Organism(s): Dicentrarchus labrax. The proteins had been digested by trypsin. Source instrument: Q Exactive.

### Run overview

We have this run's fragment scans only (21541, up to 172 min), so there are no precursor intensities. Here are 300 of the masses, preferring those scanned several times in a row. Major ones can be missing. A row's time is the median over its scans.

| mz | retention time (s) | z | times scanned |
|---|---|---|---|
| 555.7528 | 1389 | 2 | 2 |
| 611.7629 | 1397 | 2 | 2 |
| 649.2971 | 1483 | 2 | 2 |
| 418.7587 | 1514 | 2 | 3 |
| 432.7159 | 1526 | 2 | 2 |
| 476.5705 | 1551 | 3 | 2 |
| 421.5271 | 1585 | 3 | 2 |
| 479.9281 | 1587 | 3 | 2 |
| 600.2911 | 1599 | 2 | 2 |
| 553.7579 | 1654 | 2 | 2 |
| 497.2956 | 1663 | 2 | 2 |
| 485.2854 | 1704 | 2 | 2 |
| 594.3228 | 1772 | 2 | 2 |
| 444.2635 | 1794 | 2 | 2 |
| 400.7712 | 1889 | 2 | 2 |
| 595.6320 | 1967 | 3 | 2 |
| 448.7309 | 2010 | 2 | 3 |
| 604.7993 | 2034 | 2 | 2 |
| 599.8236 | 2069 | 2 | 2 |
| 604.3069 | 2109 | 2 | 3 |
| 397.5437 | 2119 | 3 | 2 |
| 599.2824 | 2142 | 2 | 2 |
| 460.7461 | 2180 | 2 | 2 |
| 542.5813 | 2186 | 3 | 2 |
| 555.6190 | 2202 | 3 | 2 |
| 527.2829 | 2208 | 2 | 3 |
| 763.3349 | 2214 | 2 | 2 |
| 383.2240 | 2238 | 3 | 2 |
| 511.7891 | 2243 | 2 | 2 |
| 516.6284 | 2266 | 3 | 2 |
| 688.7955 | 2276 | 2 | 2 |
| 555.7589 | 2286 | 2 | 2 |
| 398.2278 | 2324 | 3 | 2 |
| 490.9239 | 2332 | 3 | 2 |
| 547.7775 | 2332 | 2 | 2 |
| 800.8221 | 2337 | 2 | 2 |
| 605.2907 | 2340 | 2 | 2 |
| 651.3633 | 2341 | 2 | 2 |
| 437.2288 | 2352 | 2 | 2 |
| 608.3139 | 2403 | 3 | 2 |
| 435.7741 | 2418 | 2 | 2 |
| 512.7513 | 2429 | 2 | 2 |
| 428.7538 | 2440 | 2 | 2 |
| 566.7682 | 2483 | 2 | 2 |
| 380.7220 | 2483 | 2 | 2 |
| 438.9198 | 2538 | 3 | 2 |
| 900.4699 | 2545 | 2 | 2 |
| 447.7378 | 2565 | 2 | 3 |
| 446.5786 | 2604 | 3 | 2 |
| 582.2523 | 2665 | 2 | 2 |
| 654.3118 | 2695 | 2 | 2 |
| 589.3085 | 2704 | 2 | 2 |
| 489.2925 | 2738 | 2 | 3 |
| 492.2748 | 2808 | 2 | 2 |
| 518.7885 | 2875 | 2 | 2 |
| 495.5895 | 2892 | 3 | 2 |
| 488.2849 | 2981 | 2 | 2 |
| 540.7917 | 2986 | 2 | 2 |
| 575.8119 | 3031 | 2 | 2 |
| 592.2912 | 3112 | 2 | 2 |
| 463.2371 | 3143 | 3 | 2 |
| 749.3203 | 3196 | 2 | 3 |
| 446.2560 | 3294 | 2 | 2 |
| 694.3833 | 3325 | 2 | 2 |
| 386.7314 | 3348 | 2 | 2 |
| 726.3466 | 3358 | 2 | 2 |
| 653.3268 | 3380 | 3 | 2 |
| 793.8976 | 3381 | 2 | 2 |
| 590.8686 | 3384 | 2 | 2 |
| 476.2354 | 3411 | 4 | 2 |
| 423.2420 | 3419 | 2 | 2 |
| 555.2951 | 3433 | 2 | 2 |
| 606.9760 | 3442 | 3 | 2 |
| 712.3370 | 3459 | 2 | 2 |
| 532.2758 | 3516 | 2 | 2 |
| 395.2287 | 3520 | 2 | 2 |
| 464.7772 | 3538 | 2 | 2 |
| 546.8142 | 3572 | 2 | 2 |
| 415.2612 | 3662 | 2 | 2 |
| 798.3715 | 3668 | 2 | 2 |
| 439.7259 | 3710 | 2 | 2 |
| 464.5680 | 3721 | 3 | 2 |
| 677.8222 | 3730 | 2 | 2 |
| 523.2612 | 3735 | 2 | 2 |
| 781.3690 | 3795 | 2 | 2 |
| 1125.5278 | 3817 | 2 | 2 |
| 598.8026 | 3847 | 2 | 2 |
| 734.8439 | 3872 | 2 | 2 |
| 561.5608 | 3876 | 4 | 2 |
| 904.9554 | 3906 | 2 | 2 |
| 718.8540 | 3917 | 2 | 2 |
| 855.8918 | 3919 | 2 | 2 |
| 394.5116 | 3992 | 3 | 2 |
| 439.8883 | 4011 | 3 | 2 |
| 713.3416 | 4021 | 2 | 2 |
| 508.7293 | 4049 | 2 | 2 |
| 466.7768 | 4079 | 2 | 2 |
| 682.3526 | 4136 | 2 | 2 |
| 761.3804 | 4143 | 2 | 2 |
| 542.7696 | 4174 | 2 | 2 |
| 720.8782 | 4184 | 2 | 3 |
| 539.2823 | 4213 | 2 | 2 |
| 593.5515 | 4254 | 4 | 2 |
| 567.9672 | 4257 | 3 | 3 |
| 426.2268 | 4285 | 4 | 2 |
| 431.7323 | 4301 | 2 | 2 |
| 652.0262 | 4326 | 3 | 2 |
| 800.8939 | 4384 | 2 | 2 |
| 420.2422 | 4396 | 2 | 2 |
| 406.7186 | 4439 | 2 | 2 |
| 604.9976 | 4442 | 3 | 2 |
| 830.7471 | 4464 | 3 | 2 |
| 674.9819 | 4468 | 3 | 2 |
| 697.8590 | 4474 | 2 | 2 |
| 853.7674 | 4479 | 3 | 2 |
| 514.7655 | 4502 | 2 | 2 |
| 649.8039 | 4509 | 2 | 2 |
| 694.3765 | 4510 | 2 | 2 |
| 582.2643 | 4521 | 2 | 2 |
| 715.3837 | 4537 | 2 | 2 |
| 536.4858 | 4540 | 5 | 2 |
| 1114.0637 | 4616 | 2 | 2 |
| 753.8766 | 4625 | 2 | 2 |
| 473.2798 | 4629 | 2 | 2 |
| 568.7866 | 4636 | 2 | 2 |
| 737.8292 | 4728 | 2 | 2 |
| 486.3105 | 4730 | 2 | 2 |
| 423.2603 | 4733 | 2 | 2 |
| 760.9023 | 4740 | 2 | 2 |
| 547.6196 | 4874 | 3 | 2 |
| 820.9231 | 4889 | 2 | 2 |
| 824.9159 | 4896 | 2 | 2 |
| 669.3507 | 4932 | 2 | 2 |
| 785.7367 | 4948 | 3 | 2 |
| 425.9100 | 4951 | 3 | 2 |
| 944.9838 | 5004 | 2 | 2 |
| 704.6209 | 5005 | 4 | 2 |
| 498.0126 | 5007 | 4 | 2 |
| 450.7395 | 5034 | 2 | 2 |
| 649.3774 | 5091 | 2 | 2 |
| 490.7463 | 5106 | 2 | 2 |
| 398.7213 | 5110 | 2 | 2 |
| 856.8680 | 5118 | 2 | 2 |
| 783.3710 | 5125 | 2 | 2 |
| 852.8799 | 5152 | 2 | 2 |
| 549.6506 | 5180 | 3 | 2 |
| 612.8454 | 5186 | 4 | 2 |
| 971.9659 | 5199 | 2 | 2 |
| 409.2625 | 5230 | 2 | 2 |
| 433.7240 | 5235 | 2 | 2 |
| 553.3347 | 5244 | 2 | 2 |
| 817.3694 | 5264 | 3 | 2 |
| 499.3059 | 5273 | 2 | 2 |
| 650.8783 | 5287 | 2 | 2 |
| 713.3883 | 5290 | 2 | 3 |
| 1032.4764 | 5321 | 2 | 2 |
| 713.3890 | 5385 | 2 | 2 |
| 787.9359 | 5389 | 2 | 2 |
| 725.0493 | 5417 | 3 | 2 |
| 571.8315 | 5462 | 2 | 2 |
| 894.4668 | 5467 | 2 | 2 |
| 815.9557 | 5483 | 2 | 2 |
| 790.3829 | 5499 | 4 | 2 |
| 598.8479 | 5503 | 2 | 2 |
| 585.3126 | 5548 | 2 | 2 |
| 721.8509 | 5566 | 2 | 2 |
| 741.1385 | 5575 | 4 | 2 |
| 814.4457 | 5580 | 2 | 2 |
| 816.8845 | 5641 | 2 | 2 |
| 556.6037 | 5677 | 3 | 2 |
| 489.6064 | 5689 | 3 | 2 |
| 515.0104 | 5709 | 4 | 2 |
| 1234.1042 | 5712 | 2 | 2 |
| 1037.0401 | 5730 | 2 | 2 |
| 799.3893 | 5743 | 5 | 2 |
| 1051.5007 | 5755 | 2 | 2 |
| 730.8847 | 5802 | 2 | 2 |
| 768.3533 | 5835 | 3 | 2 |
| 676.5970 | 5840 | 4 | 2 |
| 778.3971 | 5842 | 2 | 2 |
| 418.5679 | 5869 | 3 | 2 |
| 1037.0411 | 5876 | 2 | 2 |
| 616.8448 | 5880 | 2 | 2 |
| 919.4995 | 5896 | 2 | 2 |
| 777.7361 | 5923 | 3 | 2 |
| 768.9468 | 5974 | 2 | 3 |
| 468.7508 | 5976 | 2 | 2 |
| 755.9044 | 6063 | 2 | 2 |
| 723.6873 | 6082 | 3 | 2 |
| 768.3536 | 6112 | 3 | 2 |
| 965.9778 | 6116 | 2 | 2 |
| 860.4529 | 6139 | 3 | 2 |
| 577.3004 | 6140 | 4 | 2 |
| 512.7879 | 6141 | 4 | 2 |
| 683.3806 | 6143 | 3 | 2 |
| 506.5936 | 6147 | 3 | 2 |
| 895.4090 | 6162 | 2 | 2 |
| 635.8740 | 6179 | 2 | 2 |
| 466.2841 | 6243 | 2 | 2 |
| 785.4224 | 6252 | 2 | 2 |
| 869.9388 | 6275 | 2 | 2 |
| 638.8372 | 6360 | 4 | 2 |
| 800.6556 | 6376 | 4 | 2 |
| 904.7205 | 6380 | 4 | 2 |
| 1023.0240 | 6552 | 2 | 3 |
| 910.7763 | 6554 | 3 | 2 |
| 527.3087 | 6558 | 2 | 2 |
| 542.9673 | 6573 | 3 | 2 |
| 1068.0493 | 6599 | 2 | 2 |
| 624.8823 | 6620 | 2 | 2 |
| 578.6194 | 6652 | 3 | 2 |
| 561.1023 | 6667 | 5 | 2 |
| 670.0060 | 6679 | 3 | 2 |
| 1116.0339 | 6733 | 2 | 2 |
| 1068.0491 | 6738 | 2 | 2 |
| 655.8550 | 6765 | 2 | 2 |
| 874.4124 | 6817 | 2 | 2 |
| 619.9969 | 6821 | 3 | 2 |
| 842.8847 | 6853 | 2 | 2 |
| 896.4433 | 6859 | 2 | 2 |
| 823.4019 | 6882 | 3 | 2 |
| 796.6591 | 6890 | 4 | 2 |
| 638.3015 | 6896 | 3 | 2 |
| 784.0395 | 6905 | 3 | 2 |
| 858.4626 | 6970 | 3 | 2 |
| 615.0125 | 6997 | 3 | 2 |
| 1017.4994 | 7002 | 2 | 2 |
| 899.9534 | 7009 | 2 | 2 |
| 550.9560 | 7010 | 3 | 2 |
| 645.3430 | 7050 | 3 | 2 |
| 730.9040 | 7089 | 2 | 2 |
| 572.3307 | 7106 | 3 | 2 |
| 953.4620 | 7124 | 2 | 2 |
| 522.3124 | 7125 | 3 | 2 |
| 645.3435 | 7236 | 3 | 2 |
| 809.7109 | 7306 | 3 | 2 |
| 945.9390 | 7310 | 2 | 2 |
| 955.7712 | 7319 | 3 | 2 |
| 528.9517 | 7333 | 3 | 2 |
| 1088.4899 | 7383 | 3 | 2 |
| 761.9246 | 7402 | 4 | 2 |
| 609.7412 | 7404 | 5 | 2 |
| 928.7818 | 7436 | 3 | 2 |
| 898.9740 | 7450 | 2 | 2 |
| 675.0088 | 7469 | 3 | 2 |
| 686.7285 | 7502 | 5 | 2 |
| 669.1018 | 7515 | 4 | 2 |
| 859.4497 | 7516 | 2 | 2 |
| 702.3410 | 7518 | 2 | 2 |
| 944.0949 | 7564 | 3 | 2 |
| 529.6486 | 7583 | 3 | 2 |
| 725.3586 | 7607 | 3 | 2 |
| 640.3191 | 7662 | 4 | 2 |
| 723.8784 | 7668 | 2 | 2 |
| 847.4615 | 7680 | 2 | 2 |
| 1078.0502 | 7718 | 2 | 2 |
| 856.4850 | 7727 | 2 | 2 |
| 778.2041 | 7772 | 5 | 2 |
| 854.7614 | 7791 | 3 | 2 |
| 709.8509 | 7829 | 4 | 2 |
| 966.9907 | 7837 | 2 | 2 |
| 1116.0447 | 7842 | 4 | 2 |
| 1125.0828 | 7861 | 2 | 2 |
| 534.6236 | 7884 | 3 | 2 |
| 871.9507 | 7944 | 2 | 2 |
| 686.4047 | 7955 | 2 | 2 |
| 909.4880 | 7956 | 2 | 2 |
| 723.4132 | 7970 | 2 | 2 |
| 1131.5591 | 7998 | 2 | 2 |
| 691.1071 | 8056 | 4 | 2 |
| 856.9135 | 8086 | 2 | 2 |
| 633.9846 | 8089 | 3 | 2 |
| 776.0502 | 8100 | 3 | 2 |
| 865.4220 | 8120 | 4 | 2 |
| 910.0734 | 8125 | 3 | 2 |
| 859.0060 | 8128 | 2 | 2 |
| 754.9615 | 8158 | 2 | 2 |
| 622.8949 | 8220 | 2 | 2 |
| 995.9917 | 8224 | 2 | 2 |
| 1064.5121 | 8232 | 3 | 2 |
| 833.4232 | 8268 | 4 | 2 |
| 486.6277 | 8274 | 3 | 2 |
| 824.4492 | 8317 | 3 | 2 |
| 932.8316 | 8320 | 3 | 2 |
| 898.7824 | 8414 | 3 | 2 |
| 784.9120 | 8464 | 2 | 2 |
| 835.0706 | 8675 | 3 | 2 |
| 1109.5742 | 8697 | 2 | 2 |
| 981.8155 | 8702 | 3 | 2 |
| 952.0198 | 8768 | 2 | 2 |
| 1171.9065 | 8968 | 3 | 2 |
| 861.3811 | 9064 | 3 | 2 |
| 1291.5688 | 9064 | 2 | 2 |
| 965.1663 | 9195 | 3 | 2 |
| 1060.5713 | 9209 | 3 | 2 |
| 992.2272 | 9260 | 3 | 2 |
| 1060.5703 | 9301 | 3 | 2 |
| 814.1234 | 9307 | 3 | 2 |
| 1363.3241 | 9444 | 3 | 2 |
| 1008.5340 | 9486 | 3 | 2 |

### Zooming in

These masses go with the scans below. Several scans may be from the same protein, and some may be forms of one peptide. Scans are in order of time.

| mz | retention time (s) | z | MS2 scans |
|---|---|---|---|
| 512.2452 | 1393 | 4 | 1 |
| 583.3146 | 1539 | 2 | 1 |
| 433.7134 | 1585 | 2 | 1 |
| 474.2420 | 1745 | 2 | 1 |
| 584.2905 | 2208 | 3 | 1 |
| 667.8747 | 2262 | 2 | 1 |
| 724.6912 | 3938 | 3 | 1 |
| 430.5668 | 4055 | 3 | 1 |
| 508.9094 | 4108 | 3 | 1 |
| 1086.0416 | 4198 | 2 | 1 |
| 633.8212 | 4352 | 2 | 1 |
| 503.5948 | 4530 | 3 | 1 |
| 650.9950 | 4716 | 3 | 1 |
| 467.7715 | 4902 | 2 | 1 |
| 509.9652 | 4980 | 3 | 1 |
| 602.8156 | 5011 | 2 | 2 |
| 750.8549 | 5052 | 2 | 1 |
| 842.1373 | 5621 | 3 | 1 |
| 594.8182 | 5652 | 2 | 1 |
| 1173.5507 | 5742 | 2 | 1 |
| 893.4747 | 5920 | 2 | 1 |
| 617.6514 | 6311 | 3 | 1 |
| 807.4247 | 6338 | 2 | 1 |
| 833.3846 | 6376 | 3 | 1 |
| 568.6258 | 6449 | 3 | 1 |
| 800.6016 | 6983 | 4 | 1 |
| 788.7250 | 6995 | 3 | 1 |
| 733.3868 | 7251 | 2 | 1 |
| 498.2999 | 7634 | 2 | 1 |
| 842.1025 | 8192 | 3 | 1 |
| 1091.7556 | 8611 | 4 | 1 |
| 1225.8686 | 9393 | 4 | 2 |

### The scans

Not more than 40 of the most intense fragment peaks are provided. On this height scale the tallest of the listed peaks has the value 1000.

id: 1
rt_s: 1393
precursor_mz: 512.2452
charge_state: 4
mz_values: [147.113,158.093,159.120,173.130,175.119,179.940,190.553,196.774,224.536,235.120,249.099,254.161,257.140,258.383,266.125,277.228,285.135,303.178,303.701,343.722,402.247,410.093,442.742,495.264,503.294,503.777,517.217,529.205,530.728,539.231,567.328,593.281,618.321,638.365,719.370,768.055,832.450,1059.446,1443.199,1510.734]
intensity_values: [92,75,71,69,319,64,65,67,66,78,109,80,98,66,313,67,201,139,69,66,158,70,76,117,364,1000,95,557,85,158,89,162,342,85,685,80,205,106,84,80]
Top hit: HQAQQHDMTHLTDTVQR
Certainty: secure, 99%
Annotation:
175.12	y1
303.18	y2
402.25	y3
503.29	y4
618.32	y5
719.37	y6
832.45	y7
266.13	b2
593.28	b5
539.23	b9(2+)
158.09	y1-17
249.10	b2-17
1059.45	b9-18

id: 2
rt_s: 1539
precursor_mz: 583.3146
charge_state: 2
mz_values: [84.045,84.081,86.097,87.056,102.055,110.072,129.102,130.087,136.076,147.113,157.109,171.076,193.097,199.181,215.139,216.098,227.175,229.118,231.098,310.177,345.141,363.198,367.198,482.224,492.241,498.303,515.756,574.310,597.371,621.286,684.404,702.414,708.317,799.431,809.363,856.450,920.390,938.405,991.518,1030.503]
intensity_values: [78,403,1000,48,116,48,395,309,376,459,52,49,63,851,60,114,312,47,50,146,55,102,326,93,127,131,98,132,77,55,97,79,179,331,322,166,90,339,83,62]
Top hit: RIVEVSN[Deamidated]GYK
Certainty: secure, 99%
Annotation:
147.11	y1
310.18	y2
367.20	y3
482.22	y4
498.30	b4
597.37	b5
684.40	b6
799.43	b7
856.45	b8
129.10	y1-18
130.09	y1-17
991.52	y9-18
574.31	p-18(2+)
229.12	internal VE
84.05	Imm-E-18
84.08	Imm-K-17
86.10	Imm-L/I
102.06	Imm-E
136.08	Imm-Y

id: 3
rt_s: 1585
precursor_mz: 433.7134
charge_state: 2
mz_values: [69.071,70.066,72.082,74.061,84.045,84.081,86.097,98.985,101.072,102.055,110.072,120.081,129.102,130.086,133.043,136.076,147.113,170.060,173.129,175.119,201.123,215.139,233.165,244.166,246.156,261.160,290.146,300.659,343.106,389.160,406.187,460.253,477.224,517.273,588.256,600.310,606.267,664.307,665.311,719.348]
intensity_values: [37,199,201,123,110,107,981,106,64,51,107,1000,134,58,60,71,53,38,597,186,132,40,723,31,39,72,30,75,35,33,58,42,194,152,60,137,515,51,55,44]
Top hit: FIEAC[Carbamidomethyl]AR
Certainty: secure, 99%
Annotation:
175.12	y1
246.16	y2
406.19	y3
477.22	y4
606.27	y5
719.35	y6
261.16	b2
389.16	y3-17
588.26	y5-18
233.17	a2
84.05	Imm-E-18
86.10	Imm-L/I
102.06	Imm-E
120.08	Imm-F
133.04	Imm-C(cam)

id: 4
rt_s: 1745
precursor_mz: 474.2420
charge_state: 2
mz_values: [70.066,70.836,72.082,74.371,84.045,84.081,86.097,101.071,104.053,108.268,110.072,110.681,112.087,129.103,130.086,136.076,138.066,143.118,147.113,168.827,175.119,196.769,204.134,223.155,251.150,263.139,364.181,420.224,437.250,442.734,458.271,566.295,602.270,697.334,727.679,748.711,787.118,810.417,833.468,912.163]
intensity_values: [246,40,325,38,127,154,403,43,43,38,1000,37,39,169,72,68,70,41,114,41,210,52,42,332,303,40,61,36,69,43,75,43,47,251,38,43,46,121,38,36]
Top hit: HLMEYVR
Certainty: secure, 99%
Annotation:
175.12	y1
437.25	y3
566.30	y4
697.33	y5
810.42	y6
251.15	b2
420.22	y3-17
364.18	b3-18
223.16	a2
263.14	internal YV
72.08	Imm-V
84.05	Imm-E-18
86.10	Imm-L/I
104.05	Imm-M
110.07	Imm-H
112.09	Imm-R-17
136.08	Imm-Y

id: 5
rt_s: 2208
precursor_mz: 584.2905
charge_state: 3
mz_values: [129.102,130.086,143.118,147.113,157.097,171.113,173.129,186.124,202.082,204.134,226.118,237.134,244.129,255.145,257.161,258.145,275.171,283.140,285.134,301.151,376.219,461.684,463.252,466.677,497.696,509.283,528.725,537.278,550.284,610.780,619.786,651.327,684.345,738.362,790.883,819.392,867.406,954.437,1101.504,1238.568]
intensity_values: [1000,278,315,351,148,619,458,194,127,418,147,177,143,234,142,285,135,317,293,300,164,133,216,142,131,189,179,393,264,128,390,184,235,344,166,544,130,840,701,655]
Top hit: LGGSVVHFSESTSSTQK
Certainty: secure, 99%
Annotation:
147.11	y1
275.17	y2
376.22	y3
463.25	y4
550.28	y5
651.33	y6
738.36	y7
867.41	y8
954.44	y9
1101.50	y10
1238.57	y11
619.79	y11(2+)
790.88	y15(2+)
819.39	y16(2+)
171.11	b2
129.10	y1-18
130.09	y1-17
257.16	y2-18
258.15	y2-17
610.78	y11-18(2+)
143.12	a2
202.08	internal GGS
226.12	internal GSV-18
237.13	internal VH
244.13	internal GSV
285.13	internal HF
301.15	internal GGSV

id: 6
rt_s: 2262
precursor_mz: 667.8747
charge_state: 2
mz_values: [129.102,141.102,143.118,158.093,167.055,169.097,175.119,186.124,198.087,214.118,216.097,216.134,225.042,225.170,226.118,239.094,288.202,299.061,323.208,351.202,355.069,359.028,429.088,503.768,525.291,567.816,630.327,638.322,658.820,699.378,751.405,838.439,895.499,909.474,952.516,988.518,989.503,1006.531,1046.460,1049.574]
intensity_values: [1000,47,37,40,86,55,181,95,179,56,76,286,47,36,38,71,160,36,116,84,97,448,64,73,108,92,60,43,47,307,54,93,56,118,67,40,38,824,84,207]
Top hit: LSKPASLNSYVR
Certainty: secure, 99%
Annotation:
175.12	y1
638.32	y5
751.41	y6
838.44	y7
909.47	y8
1006.53	y9
503.77	y9(2+)
567.82	y10(2+)
158.09	y1-17
988.52	y9-18
989.50	y9-17

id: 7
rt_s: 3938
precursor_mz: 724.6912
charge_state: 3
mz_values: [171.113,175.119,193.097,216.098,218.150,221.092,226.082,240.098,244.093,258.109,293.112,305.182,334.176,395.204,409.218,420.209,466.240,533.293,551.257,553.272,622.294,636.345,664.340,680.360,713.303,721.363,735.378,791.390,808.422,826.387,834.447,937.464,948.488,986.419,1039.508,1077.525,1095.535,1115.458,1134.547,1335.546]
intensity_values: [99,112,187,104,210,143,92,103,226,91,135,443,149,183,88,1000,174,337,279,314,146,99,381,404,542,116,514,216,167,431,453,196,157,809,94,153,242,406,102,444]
Top hit: LGEHNIAVNEGTEQFIN[Deamidated]SAK
Certainty: secure, 99%
Annotation:
218.15	y2
305.18	y3
420.21	y4
533.29	y5
680.36	y6
808.42	y7
937.46	y8
1095.54	y10
171.11	b2
551.26	b5
664.34	b6
735.38	b7
834.45	b8
948.49	b9
1077.53	b10
1134.55	b11
791.39	y7-17
409.22	b8-17(2+)
466.24	b9-17(2+)
636.35	a6
216.10	internal NE-28
226.08	internal NE-18
240.10	internal EQ-18
244.09	internal NE
258.11	internal EQ

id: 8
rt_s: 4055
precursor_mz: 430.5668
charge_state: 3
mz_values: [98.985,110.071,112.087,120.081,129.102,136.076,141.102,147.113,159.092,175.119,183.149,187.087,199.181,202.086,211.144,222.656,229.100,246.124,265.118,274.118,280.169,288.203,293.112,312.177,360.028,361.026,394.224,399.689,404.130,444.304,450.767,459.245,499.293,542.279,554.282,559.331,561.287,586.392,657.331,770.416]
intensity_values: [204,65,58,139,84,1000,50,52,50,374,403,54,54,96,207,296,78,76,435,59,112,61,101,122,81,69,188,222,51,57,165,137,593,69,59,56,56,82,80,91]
Top hit: YEPIIDDLRR
Certainty: secure, 99%
Annotation:
175.12	y1
444.30	y3
222.66	y3(2+)
559.33	y4
280.17	y4(2+)
394.22	y6(2+)
450.77	y7(2+)
499.29	y8(2+)
293.11	b2
657.33	y5-17
770.42	y6-17
265.12	a2
183.15	internal PI-28
211.14	internal PI
554.28	internal PIIDD
112.09	Imm-R-17
136.08	Imm-Y

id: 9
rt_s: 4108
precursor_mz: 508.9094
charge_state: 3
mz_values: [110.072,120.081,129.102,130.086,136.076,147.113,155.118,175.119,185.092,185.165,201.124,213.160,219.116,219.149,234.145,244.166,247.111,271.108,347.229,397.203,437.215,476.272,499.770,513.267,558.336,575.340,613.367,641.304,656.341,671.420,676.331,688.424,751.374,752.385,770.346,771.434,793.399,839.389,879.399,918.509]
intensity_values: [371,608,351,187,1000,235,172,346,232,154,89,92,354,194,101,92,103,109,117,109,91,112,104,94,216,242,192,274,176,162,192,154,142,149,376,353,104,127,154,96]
Top hit: DPYQDIHAQYFK
Certainty: probable, 90%
Annotation:
147.11	y1
656.34	y5
793.40	y6
397.20	y6(2+)
129.10	y1-18
130.09	y1-17
185.09	a2
437.22	internal DIHA
110.07	Imm-H
120.08	Imm-F
136.08	Imm-Y

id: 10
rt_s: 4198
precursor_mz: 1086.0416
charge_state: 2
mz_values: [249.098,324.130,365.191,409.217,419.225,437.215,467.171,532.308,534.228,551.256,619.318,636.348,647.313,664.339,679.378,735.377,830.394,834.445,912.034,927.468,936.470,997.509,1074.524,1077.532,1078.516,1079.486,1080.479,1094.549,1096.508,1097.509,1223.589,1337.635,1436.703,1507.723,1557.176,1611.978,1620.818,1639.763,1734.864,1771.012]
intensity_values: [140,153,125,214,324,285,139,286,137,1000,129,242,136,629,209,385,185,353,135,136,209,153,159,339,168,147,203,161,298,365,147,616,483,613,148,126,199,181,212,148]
Against scan 7, the neutral mass is about 0.98 Da lighter. Recurring here: that scan's b5, b6, b7, b8 and b10. Moved by the same mass: scan 7's y4 to 419.23, y5 to 532.31, y6 to 679.38, y8 to 936.47, y10 to 1094.55.
Top hit: LGEHNIAVNEGTEQFINSAK
Certainty: secure, 99%
Annotation:
419.23	y4
532.31	y5
679.38	y6
936.47	y8
1094.55	y10
1223.59	y11
1337.64	y12
1436.70	y13
1507.72	y14
1620.82	y15
1734.86	y16
437.22	b4
551.26	b5
664.34	b6
735.38	b7
834.45	b8
1077.53	b10
1639.76	b15
927.47	y17-18(2+)
534.23	b5-17
647.31	b6-17
409.22	a4
636.35	a6
324.13	internal GEH
365.19	internal HNI

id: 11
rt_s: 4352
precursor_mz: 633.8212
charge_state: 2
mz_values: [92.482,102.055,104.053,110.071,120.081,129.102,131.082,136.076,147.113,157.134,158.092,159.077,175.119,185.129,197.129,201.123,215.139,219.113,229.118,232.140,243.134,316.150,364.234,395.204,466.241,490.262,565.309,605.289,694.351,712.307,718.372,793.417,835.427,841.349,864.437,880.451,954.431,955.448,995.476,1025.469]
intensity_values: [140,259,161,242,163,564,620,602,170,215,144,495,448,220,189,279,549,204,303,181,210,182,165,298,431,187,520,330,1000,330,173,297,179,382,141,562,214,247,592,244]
Top hit: SALDSVEVAYGR
Certainty: secure, 99%
Annotation:
175.12	y1
232.14	y2
395.20	y3
466.24	y4
565.31	y5
694.35	y6
793.42	y7
880.45	y8
995.48	y9
159.08	b2
158.09	y1-17
131.08	a2
157.13	internal AL-28
185.13	internal AL
201.12	internal LD-28
229.12	internal LD
316.15	internal LDS
102.06	Imm-E
136.08	Imm-Y
Probably co-isolated: ILHVEGGEVSGTIDDSIR [z=3] - b3 364.23, y4 490.26, y5 605.29, y6 718.37, b8 835.43

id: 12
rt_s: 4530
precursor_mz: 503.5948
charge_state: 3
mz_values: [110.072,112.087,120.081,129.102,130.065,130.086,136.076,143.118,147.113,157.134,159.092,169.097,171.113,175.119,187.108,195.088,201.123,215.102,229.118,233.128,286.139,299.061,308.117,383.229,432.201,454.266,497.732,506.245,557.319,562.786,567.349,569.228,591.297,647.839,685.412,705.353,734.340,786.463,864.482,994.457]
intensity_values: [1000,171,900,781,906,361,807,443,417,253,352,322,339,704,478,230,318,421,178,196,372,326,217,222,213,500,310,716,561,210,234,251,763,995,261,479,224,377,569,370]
Top hit: VDIGLPYYRPC[Carbamidomethyl]R
Certainty: secure, 99%
Annotation:
175.12	y1
432.20	y3
506.25	y7(2+)
562.79	y8(2+)
591.30	y9(2+)
647.84	y10(2+)
705.35	y11(2+)
215.10	b2
286.14	y4-17(2+)
734.34	y5-17
994.46	y7-17
497.73	y7-17(2+)
187.11	a2
112.09	Imm-R-17
136.08	Imm-Y

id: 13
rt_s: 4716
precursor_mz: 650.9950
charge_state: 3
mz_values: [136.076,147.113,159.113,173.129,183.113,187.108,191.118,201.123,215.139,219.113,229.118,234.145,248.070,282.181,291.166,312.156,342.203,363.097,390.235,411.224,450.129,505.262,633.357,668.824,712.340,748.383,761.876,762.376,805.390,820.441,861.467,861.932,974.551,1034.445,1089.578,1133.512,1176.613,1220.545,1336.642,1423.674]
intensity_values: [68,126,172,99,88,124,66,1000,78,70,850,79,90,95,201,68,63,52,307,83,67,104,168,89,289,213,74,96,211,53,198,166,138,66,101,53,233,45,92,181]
Top hit: not identified

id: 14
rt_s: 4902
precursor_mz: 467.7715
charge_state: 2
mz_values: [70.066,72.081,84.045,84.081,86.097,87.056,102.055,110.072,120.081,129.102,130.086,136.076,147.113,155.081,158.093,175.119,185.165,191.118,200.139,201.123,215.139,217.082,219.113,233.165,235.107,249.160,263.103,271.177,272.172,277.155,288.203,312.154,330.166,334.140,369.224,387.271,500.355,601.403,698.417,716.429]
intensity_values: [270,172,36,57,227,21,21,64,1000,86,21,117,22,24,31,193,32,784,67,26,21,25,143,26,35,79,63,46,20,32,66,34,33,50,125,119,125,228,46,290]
Top hit: AFDTLVLR
Certainty: secure, 99%
Annotation:
175.12	y1
288.20	y2
387.27	y3
500.36	y4
601.40	y5
716.43	y6
219.11	b2
334.14	b3
158.09	y1-17
271.18	y2-17
698.42	y6-18
191.12	a2
215.14	internal TL
217.08	internal DT
235.11	internal FD-28
263.10	internal FD
312.15	internal DTL-18
330.17	internal DTL
72.08	Imm-V
86.10	Imm-L/I
120.08	Imm-F

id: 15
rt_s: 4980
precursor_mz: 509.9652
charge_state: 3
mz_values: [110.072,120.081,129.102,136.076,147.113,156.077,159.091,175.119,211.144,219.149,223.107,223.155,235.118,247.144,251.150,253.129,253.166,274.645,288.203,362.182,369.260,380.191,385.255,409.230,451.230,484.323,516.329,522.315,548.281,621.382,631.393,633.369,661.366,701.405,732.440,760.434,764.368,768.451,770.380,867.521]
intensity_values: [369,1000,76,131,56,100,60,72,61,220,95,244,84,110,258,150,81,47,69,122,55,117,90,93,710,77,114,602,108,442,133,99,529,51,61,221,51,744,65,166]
Top hit: no peptide assigned

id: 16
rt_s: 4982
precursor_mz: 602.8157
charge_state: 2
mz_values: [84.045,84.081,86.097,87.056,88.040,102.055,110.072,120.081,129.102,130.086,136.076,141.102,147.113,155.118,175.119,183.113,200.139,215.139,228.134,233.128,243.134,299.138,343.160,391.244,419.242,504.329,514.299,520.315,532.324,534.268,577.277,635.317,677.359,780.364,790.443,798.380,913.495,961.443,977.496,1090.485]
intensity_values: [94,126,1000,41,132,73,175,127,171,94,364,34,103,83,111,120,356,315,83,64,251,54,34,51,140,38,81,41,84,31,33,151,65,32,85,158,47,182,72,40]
Top hit: NLDNDIM[Oxidation]LIK
Certainty: uncertain, 60%
Close rivals: NIDNDIM[Oxidation]LIK - outside chance, 30%
These differ only by I and L, which have the same mass.
Annotation under the best match:
147.11	y1
520.32	y4
977.50	y8
228.13	b2
343.16	b3
129.10	y1-18
130.09	y1-17
913.50	y8-64
87.06	a1
200.14	a2
84.08	Imm-K-17
86.10	Imm-L/I
88.04	Imm-D

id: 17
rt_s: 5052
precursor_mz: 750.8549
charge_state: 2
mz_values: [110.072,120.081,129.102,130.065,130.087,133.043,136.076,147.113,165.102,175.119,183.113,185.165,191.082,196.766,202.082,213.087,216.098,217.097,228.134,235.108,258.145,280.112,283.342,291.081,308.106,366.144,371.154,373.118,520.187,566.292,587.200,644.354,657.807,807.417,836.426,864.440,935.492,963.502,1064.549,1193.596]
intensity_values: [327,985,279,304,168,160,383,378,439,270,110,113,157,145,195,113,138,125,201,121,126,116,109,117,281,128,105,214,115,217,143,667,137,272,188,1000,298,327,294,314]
Top hit: FC[Carbamidomethyl]ETVGYPC[Carbamidomethyl]LVR
Certainty: secure, 99%
Annotation:
175.12	y1
644.35	y5
807.42	y6
864.44	y7
963.50	y8
1064.55	y9
1193.60	y10
308.11	b2
520.19	b4-18
280.11	a2
258.15	internal TVG
120.08	Imm-F
133.04	Imm-C(cam)
136.08	Imm-Y

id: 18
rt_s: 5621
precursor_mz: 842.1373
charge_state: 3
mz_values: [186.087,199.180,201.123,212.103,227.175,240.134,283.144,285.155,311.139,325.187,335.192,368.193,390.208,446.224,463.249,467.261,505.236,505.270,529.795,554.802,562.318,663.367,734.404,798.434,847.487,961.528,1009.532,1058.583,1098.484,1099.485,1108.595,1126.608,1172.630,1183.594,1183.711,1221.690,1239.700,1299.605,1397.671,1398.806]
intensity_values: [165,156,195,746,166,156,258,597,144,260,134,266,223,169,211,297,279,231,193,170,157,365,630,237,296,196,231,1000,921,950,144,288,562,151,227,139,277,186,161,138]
Top hit: ALKEENIQTVLINPNIATVQTSK
Certainty: secure, 99%
Annotation:
335.19	y3
463.25	y4
562.32	y5
663.37	y6
734.40	y7
847.49	y8
961.53	y9
1058.58	y10
529.80	y10(2+)
1172.63	y11
1398.81	y13
798.43	b7
1126.61	b10
1239.70	b11
446.22	y4-17
1009.53	b9-18
505.27	b9-18(2+)
1108.60	b10-18
554.80	b10-18(2+)
1221.69	b11-18
199.18	internal LI-28
201.12	internal TV
212.10	internal NP
227.18	internal LI
325.19	internal INP

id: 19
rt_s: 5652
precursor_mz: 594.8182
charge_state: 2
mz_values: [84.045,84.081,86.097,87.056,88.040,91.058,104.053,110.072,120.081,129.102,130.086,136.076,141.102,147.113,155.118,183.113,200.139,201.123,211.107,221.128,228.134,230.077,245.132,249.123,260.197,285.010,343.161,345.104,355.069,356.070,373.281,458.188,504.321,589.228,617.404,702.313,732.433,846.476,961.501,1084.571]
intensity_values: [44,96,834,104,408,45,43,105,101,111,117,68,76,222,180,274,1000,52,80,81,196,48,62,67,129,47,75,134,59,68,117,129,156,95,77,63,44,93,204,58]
Top hit: NLDNDIMLIK
Certainty: favoured, 65%
Close rivals: NIDNDIMLIK - outside chance, 35%
These differ only by I and L, which have the same mass.
Annotation under the best match:
147.11	y1
260.20	y2
373.28	y3
504.32	y4
617.40	y5
732.43	y6
846.48	y7
961.50	y8
228.13	b2
343.16	b3
129.10	y1-18
130.09	y1-17
211.11	b2-17
87.06	a1
200.14	a2
230.08	internal DN
245.13	internal IM
345.10	internal DND
458.19	internal LDND
84.08	Imm-K-17
86.10	Imm-L/I
88.04	Imm-D
104.05	Imm-M

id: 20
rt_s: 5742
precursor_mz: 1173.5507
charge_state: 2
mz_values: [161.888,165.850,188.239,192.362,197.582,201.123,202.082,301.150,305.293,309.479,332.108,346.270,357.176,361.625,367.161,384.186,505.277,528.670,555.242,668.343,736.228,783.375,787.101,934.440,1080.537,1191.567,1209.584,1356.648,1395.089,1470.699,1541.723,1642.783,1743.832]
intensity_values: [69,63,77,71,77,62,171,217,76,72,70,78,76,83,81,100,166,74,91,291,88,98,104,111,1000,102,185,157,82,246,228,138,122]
Top hit: NSVTNSTTANFEPSLDYC[Carbamidomethyl]VVK
Certainty: secure, 99%
Annotation:
505.28	y4
668.34	y5
783.38	y6
1080.54	y9
1209.58	y10
1356.65	y11
1470.70	y12
1541.72	y13
1642.78	y14
1743.83	y15
202.08	b2
301.15	b3
1191.57	y10-18
384.19	b4-18
201.12	internal VT

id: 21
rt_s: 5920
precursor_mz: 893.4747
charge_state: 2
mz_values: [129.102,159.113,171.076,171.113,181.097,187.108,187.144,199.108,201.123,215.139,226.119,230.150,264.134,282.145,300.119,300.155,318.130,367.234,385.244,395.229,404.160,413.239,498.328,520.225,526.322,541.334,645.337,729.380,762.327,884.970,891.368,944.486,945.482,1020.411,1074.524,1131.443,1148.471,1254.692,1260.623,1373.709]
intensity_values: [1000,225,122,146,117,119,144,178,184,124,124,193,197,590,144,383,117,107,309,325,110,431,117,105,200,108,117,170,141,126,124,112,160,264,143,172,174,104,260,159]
Top hit: unknown

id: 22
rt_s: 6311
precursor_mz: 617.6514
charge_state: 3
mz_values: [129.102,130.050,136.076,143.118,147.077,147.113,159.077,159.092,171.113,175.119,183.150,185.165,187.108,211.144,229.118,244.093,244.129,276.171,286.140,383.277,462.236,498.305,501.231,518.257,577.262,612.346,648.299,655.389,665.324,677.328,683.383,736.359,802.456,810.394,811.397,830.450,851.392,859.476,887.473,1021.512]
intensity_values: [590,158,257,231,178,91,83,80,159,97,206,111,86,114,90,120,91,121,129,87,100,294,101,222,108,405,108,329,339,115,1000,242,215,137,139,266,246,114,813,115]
Top hit: RLLDNAFGLDAFKDQQ
Certainty: secure, 99%
Annotation:
147.08	y1
518.26	y4
665.32	y5
736.36	y6
851.39	y7
677.33	y12(2+)
383.28	b3
498.31	b4
612.35	b5
683.38	b6
830.45	b7
887.47	b8
130.05	y1-17
501.23	y4-17
648.30	y5-17
655.39	a6
802.46	a7
859.48	a8
143.12	internal GL-28
171.11	internal GL
229.12	internal LD
244.09	internal DQ
244.13	internal KD
276.17	internal FK
286.14	internal GLD
462.24	internal DAFK

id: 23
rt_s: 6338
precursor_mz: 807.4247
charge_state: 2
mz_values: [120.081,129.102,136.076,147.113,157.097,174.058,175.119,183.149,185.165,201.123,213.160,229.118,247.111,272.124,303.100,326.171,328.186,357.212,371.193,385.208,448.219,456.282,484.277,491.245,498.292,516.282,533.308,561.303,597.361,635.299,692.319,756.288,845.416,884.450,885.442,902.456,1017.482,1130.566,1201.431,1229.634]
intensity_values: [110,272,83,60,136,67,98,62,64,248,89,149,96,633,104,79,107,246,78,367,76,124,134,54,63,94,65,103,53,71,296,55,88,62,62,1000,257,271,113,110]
Top hit: GVDIVLDPLGGSDTQK
Certainty: secure, 99%
Annotation:
147.11	y1
491.25	y4
635.30	y6
692.32	y7
902.46	y9
1017.48	y10
1130.57	y11
1229.63	y12
157.10	b2
272.12	b3
385.21	b4
484.28	b5
597.36	b6
884.45	y9-18
129.10	a2
357.21	a4
456.28	a5
185.17	internal IV-28
201.12	internal DI-28
213.16	internal IV
229.12	internal DI
326.17	internal LDP
328.19	internal VDI

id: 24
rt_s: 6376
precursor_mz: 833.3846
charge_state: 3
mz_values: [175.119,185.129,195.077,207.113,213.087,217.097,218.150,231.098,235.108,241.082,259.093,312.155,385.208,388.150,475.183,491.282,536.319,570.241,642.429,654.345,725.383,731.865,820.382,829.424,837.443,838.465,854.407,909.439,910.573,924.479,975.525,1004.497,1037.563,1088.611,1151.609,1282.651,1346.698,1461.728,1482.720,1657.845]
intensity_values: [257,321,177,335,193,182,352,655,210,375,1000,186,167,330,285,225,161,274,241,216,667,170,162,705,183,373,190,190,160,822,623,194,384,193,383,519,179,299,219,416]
Top hit: EEFSSTC[Carbamidomethyl]PVDEEIHIAYSSVAK
Certainty: secure, 99%
Annotation:
218.15	y2
491.28	y5
654.35	y6
725.38	y7
838.47	y8
975.53	y9
1088.61	y10
1346.70	y12
1461.73	y13
1657.85	y15
829.42	y15(2+)
909.44	y16(2+)
259.09	b2
241.08	b2-18
388.15	b3-18
475.18	b4-18
231.10	a2
185.13	internal IA
207.11	internal FS-28
217.10	internal FS-18
235.11	internal FS
312.16	internal PVD
570.24	internal PVDEE

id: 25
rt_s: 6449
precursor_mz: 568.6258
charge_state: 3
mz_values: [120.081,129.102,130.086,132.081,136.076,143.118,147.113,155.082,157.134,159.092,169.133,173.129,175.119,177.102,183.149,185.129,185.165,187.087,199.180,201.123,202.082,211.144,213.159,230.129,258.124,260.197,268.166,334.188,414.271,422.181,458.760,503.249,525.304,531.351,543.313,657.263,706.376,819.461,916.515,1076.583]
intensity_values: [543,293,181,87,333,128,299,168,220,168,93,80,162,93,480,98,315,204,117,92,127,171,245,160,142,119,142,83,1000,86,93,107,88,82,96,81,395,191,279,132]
Top hit: AWNSDTLPIYEPGLK
Certainty: secure, 99%
Annotation:
147.11	y1
260.20	y2
414.27	y4
543.31	y5
706.38	y6
819.46	y7
916.52	y8
458.76	y8(2+)
258.12	b2
129.10	y1-18
130.09	y1-17
525.30	y5-18
657.26	b6-18
230.13	a2
155.08	internal PG
183.15	internal LP-28
202.08	internal NS
211.14	internal LP
268.17	internal PGL
503.25	internal PIYE
136.08	Imm-Y
159.09	Imm-W

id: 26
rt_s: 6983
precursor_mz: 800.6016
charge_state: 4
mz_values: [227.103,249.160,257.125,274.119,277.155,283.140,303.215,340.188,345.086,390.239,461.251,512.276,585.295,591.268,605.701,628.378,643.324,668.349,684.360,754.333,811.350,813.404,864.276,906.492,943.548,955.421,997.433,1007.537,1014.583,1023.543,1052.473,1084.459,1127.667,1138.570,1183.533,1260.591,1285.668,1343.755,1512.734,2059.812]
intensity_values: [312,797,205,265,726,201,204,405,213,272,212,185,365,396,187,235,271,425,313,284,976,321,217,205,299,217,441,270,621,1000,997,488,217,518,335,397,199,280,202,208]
Top hit: DSC[Carbamidomethyl]QGDSGGPVVC[Carbamidomethyl]NGQLQGVVSWGYGC[Carbamidomethyl]AQR isolated at M+1
Certainty: uncertain, 55%
Annotation:
591.27	y5
754.33	y6
811.35	y7
997.43	y8
1084.46	y9
1183.53	y10
864.28	b9
345.09	b3-18

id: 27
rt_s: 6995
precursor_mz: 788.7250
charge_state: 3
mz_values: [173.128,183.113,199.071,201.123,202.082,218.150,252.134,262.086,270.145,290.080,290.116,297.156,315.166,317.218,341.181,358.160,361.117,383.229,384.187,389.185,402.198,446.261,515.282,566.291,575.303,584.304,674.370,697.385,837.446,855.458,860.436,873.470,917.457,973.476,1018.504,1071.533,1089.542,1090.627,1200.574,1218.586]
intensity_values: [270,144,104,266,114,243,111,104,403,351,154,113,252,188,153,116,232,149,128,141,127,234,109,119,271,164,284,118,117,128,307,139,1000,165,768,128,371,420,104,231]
Top hit: ISSINSISALC[Carbamidomethyl]EATGADVEEVAK
Certainty: secure, 99%
Annotation:
218.15	y2
317.22	y3
446.26	y4
575.30	y5
674.37	y6
860.44	y8
917.46	y9
1018.50	y10
1089.54	y11
1218.59	y12
201.12	b2
515.28	b5
873.47	b9
1071.53	y11-18
1200.57	y12-18
183.11	b2-18
270.15	b3-18
383.23	b4-18
584.30	b6-18
697.39	b7-18
855.46	b9-18
173.13	a2
202.08	internal NS
262.09	internal C[Carbamidomethyl]E-28
290.08	internal C[Carbamidomethyl]E
297.16	internal SIN-18
315.17	internal SIN
358.16	internal VEE
361.12	internal C[Carbamidomethyl]EA
402.20	internal SSIN

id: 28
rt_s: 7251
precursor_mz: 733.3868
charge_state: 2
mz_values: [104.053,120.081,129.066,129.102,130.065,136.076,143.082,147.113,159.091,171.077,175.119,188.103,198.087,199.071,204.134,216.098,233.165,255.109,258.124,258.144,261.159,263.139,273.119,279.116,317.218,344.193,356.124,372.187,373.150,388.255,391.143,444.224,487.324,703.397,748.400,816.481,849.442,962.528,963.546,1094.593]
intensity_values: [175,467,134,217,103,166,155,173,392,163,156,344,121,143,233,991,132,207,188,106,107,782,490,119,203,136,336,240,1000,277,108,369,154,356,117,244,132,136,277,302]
Top hit: NTGVMFLSEVALGK
Certainty: secure, 99%
Annotation:
147.11	y1
204.13	y2
317.22	y3
388.26	y4
487.32	y5
703.40	y7
816.48	y8
963.55	y9
1094.59	y10
216.10	b2
273.12	b3
372.19	b4
129.10	y1-18
198.09	b2-18
199.07	b2-17
255.11	b3-18
188.10	a2
344.19	a4
233.17	internal FL-28
258.14	internal TGV
261.16	internal FL
279.12	internal MF
104.05	Imm-M
120.08	Imm-F

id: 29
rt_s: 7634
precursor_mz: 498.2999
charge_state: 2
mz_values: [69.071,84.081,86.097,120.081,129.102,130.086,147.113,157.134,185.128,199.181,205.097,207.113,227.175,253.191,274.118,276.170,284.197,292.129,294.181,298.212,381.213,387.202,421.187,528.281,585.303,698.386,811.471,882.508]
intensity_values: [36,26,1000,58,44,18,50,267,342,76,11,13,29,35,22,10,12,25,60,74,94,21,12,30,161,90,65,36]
Top hit: IALLGFSFK
Certainty: secure, 99%
Annotation:
147.11	y1
294.18	y2
381.21	y3
528.28	y4
585.30	y5
698.39	y6
811.47	y7
882.51	y8
185.13	b2
298.21	b3
129.10	y1-18
130.09	y1-17
276.17	y2-18
157.13	a2
199.18	internal LL-28
205.10	internal GF
227.18	internal LL
274.12	internal GFS-18
284.20	internal LLG
292.13	internal GFS
84.08	Imm-K-17
86.10	Imm-L/I
120.08	Imm-F

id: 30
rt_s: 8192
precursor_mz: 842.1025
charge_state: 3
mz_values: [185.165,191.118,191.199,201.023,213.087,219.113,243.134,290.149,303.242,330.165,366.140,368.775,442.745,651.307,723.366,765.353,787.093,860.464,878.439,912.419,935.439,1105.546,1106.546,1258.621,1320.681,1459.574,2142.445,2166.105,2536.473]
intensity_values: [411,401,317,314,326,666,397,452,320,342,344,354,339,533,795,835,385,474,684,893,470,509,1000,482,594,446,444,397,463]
Top hit: HELLTEPDLGVTIDLINPDTYR
Certainty: probable, 90%
Annotation:
651.31	y5
765.35	y6
878.44	y7
1106.55	y9
1320.68	y11
723.37	b6
935.44	b8
1105.55	b10
330.17	internal TID

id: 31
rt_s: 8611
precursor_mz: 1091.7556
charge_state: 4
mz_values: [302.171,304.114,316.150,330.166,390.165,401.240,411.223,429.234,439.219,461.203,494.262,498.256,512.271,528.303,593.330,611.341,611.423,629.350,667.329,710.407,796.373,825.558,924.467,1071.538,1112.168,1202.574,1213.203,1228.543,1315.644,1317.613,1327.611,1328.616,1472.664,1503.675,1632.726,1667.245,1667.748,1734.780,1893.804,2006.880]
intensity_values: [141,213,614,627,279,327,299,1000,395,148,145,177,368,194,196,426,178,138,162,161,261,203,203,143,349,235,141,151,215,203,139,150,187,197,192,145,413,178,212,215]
Top hit: VSELVTVTSDPYEAC[Carbamidomethyl]QSAHALVIC[Carbamidomethyl]TEWDMFKELDYEK
Certainty: probable, 90%
Annotation:
439.22	y3
667.33	y5
796.37	y6
924.47	y7
1071.54	y8
1202.57	y9
1317.61	y10
1503.68	y11
1632.73	y12
1893.80	y14
2006.88	y15
1472.66	y24(2+)
1667.25	y27(2+)
316.15	b3
429.23	b4
528.30	b5
629.35	b6
411.22	b4-18
611.34	b6-18
710.41	b7-18
401.24	a4
302.17	internal TVT
304.11	internal TSD
330.17	internal SEL
390.17	internal PYE
461.20	internal PYEA
1667.75	y27(2+) 13C

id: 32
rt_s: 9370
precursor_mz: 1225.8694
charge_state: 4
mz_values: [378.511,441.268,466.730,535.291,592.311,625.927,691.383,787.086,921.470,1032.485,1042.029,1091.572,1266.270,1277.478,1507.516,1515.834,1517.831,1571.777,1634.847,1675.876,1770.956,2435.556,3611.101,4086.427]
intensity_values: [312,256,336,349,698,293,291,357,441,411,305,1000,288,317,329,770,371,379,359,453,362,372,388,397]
Top hit: unidentified

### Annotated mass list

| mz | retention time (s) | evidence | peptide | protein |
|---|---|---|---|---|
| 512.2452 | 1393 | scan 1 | HQAQQHDMTHLTDTVQR | VPS35 endosomal protein-sorting factor-like (E6ZGL1) |
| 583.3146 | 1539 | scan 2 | RIVEVSN[Deamidated]GYK | ugdh |
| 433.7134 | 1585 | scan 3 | FIEAC[Carbamidomethyl]AR | ugdh |
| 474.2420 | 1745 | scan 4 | HLMEYVR | Peptidase M14 domain-containing protein (A0A8C4NMP5) |
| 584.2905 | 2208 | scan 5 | LGGSVVHFSESTSSTQK | cad |
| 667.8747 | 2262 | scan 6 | LSKPASLNSYVR | trypsin (A0A8C4F9G2) |
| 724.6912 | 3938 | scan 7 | LGEHNIAVNEGTEQFIN[Deamidated]SAK | trypsin (A0A8C4F9G2) |
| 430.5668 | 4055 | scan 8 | YEPIIDDLRR | Keratin 18b (A0A8C4E1D4) (or a close relative) |
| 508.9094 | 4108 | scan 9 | DPYQDIHAQYFK | pgm2 |
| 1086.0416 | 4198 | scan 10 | LGEHNIAVNEGTEQFINSAK | trypsin (A0A8C4F9G2) |
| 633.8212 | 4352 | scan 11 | SALDSVEVAYGR | Nuclear pore complex protein Nup93 (A0A8C4F030) |
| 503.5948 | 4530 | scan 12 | VDIGLPYYRPC[Carbamidomethyl]R | Large ribosomal subunit protein mL38 (A0A8C4DXI2) |
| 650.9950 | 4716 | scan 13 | unlabelled | - |
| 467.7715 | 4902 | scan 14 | AFDTLVLR | Aspartyl/asparaginyl beta-hydroxylase (A0A8P4GI56) |
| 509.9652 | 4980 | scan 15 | unlabelled | - |
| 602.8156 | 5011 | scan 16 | NLDNDIM[Oxidation]LIK (I or L uncertain) | trypsin (A0A8C4F9G2) |
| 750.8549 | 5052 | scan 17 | FC[Carbamidomethyl]ETVGYPC[Carbamidomethyl]LVR | cad |
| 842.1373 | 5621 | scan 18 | ALKEENIQTVLINPNIATVQTSK | cad |
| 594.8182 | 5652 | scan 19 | NLDNDIMLIK (I or L uncertain) | trypsin (A0A8C4F9G2) |
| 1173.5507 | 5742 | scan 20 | NSVTNSTTANFEPSLDYC[Carbamidomethyl]VVK | cad |
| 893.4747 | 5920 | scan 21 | unlabelled | - |
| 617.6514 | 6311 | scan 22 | RLLDNAFGLDAFKDQQ | ogdha |
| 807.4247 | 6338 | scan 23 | GVDIVLDPLGGSDTQK | VAT1 |
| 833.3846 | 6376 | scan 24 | EEFSSTC[Carbamidomethyl]PVDEEIHIAYSSVAK | clic1 |
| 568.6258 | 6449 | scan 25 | AWNSDTLPIYEPGLK | ugdh |
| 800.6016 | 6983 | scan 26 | DSC[Carbamidomethyl]QGDSGGPVVC[Carbamidomethyl]NGQLQGVVSWGYGC[Carbamidomethyl]AQR isolated at M+1 (uncertain) | trypsin (A0A8C4F9G2), if the peptide is right |
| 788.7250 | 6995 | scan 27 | ISSINSISALC[Carbamidomethyl]EATGADVEEVAK | ugdh |
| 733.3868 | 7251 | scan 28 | NTGVMFLSEVALGK | Poly [ADP-ribose] polymerase (A0A8P4FXR8) |
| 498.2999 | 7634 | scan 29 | IALLGFSFK | ugdh |
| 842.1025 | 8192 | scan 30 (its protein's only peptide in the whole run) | HELLTEPDLGVTIDLINPDTYR | RNA polymerase II-associated factor 1 homolog (A0A8C4I6J0) (rests on one peptide) |
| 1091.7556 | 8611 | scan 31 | VSELVTVTSDPYEAC[Carbamidomethyl]QSAHALVIC[Carbamidomethyl]TEWDMFKELDYEK | ugdh |
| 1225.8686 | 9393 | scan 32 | unlabelled | - |

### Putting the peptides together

- Scans 2, 3, 25, 27, 29 and 31: 6 peptides of UDP-glucose 6-dehydrogenase (ugdh, A0A8C4ITG8). These scans cover residues 44-58, 108-124, 231-253, 331-339 and 393-429 of its 496 residues.
- Scans 5, 17, 18 and 20: 4 peptides of Multifunctional protein CAD (cad, A0A8C4HKD8). These scans cover residues 429-451, 727-747, 1087-1098 and 2003-2019 of its 2240 residues.
- Scans 6, 7, 10, 16 and 19: 3 peptides of trypsin (LOC127366573, A0A8C4F9G2). These scans cover residues 74-93 and 104-125 of its 247 residues. Scan 26 may belong here too.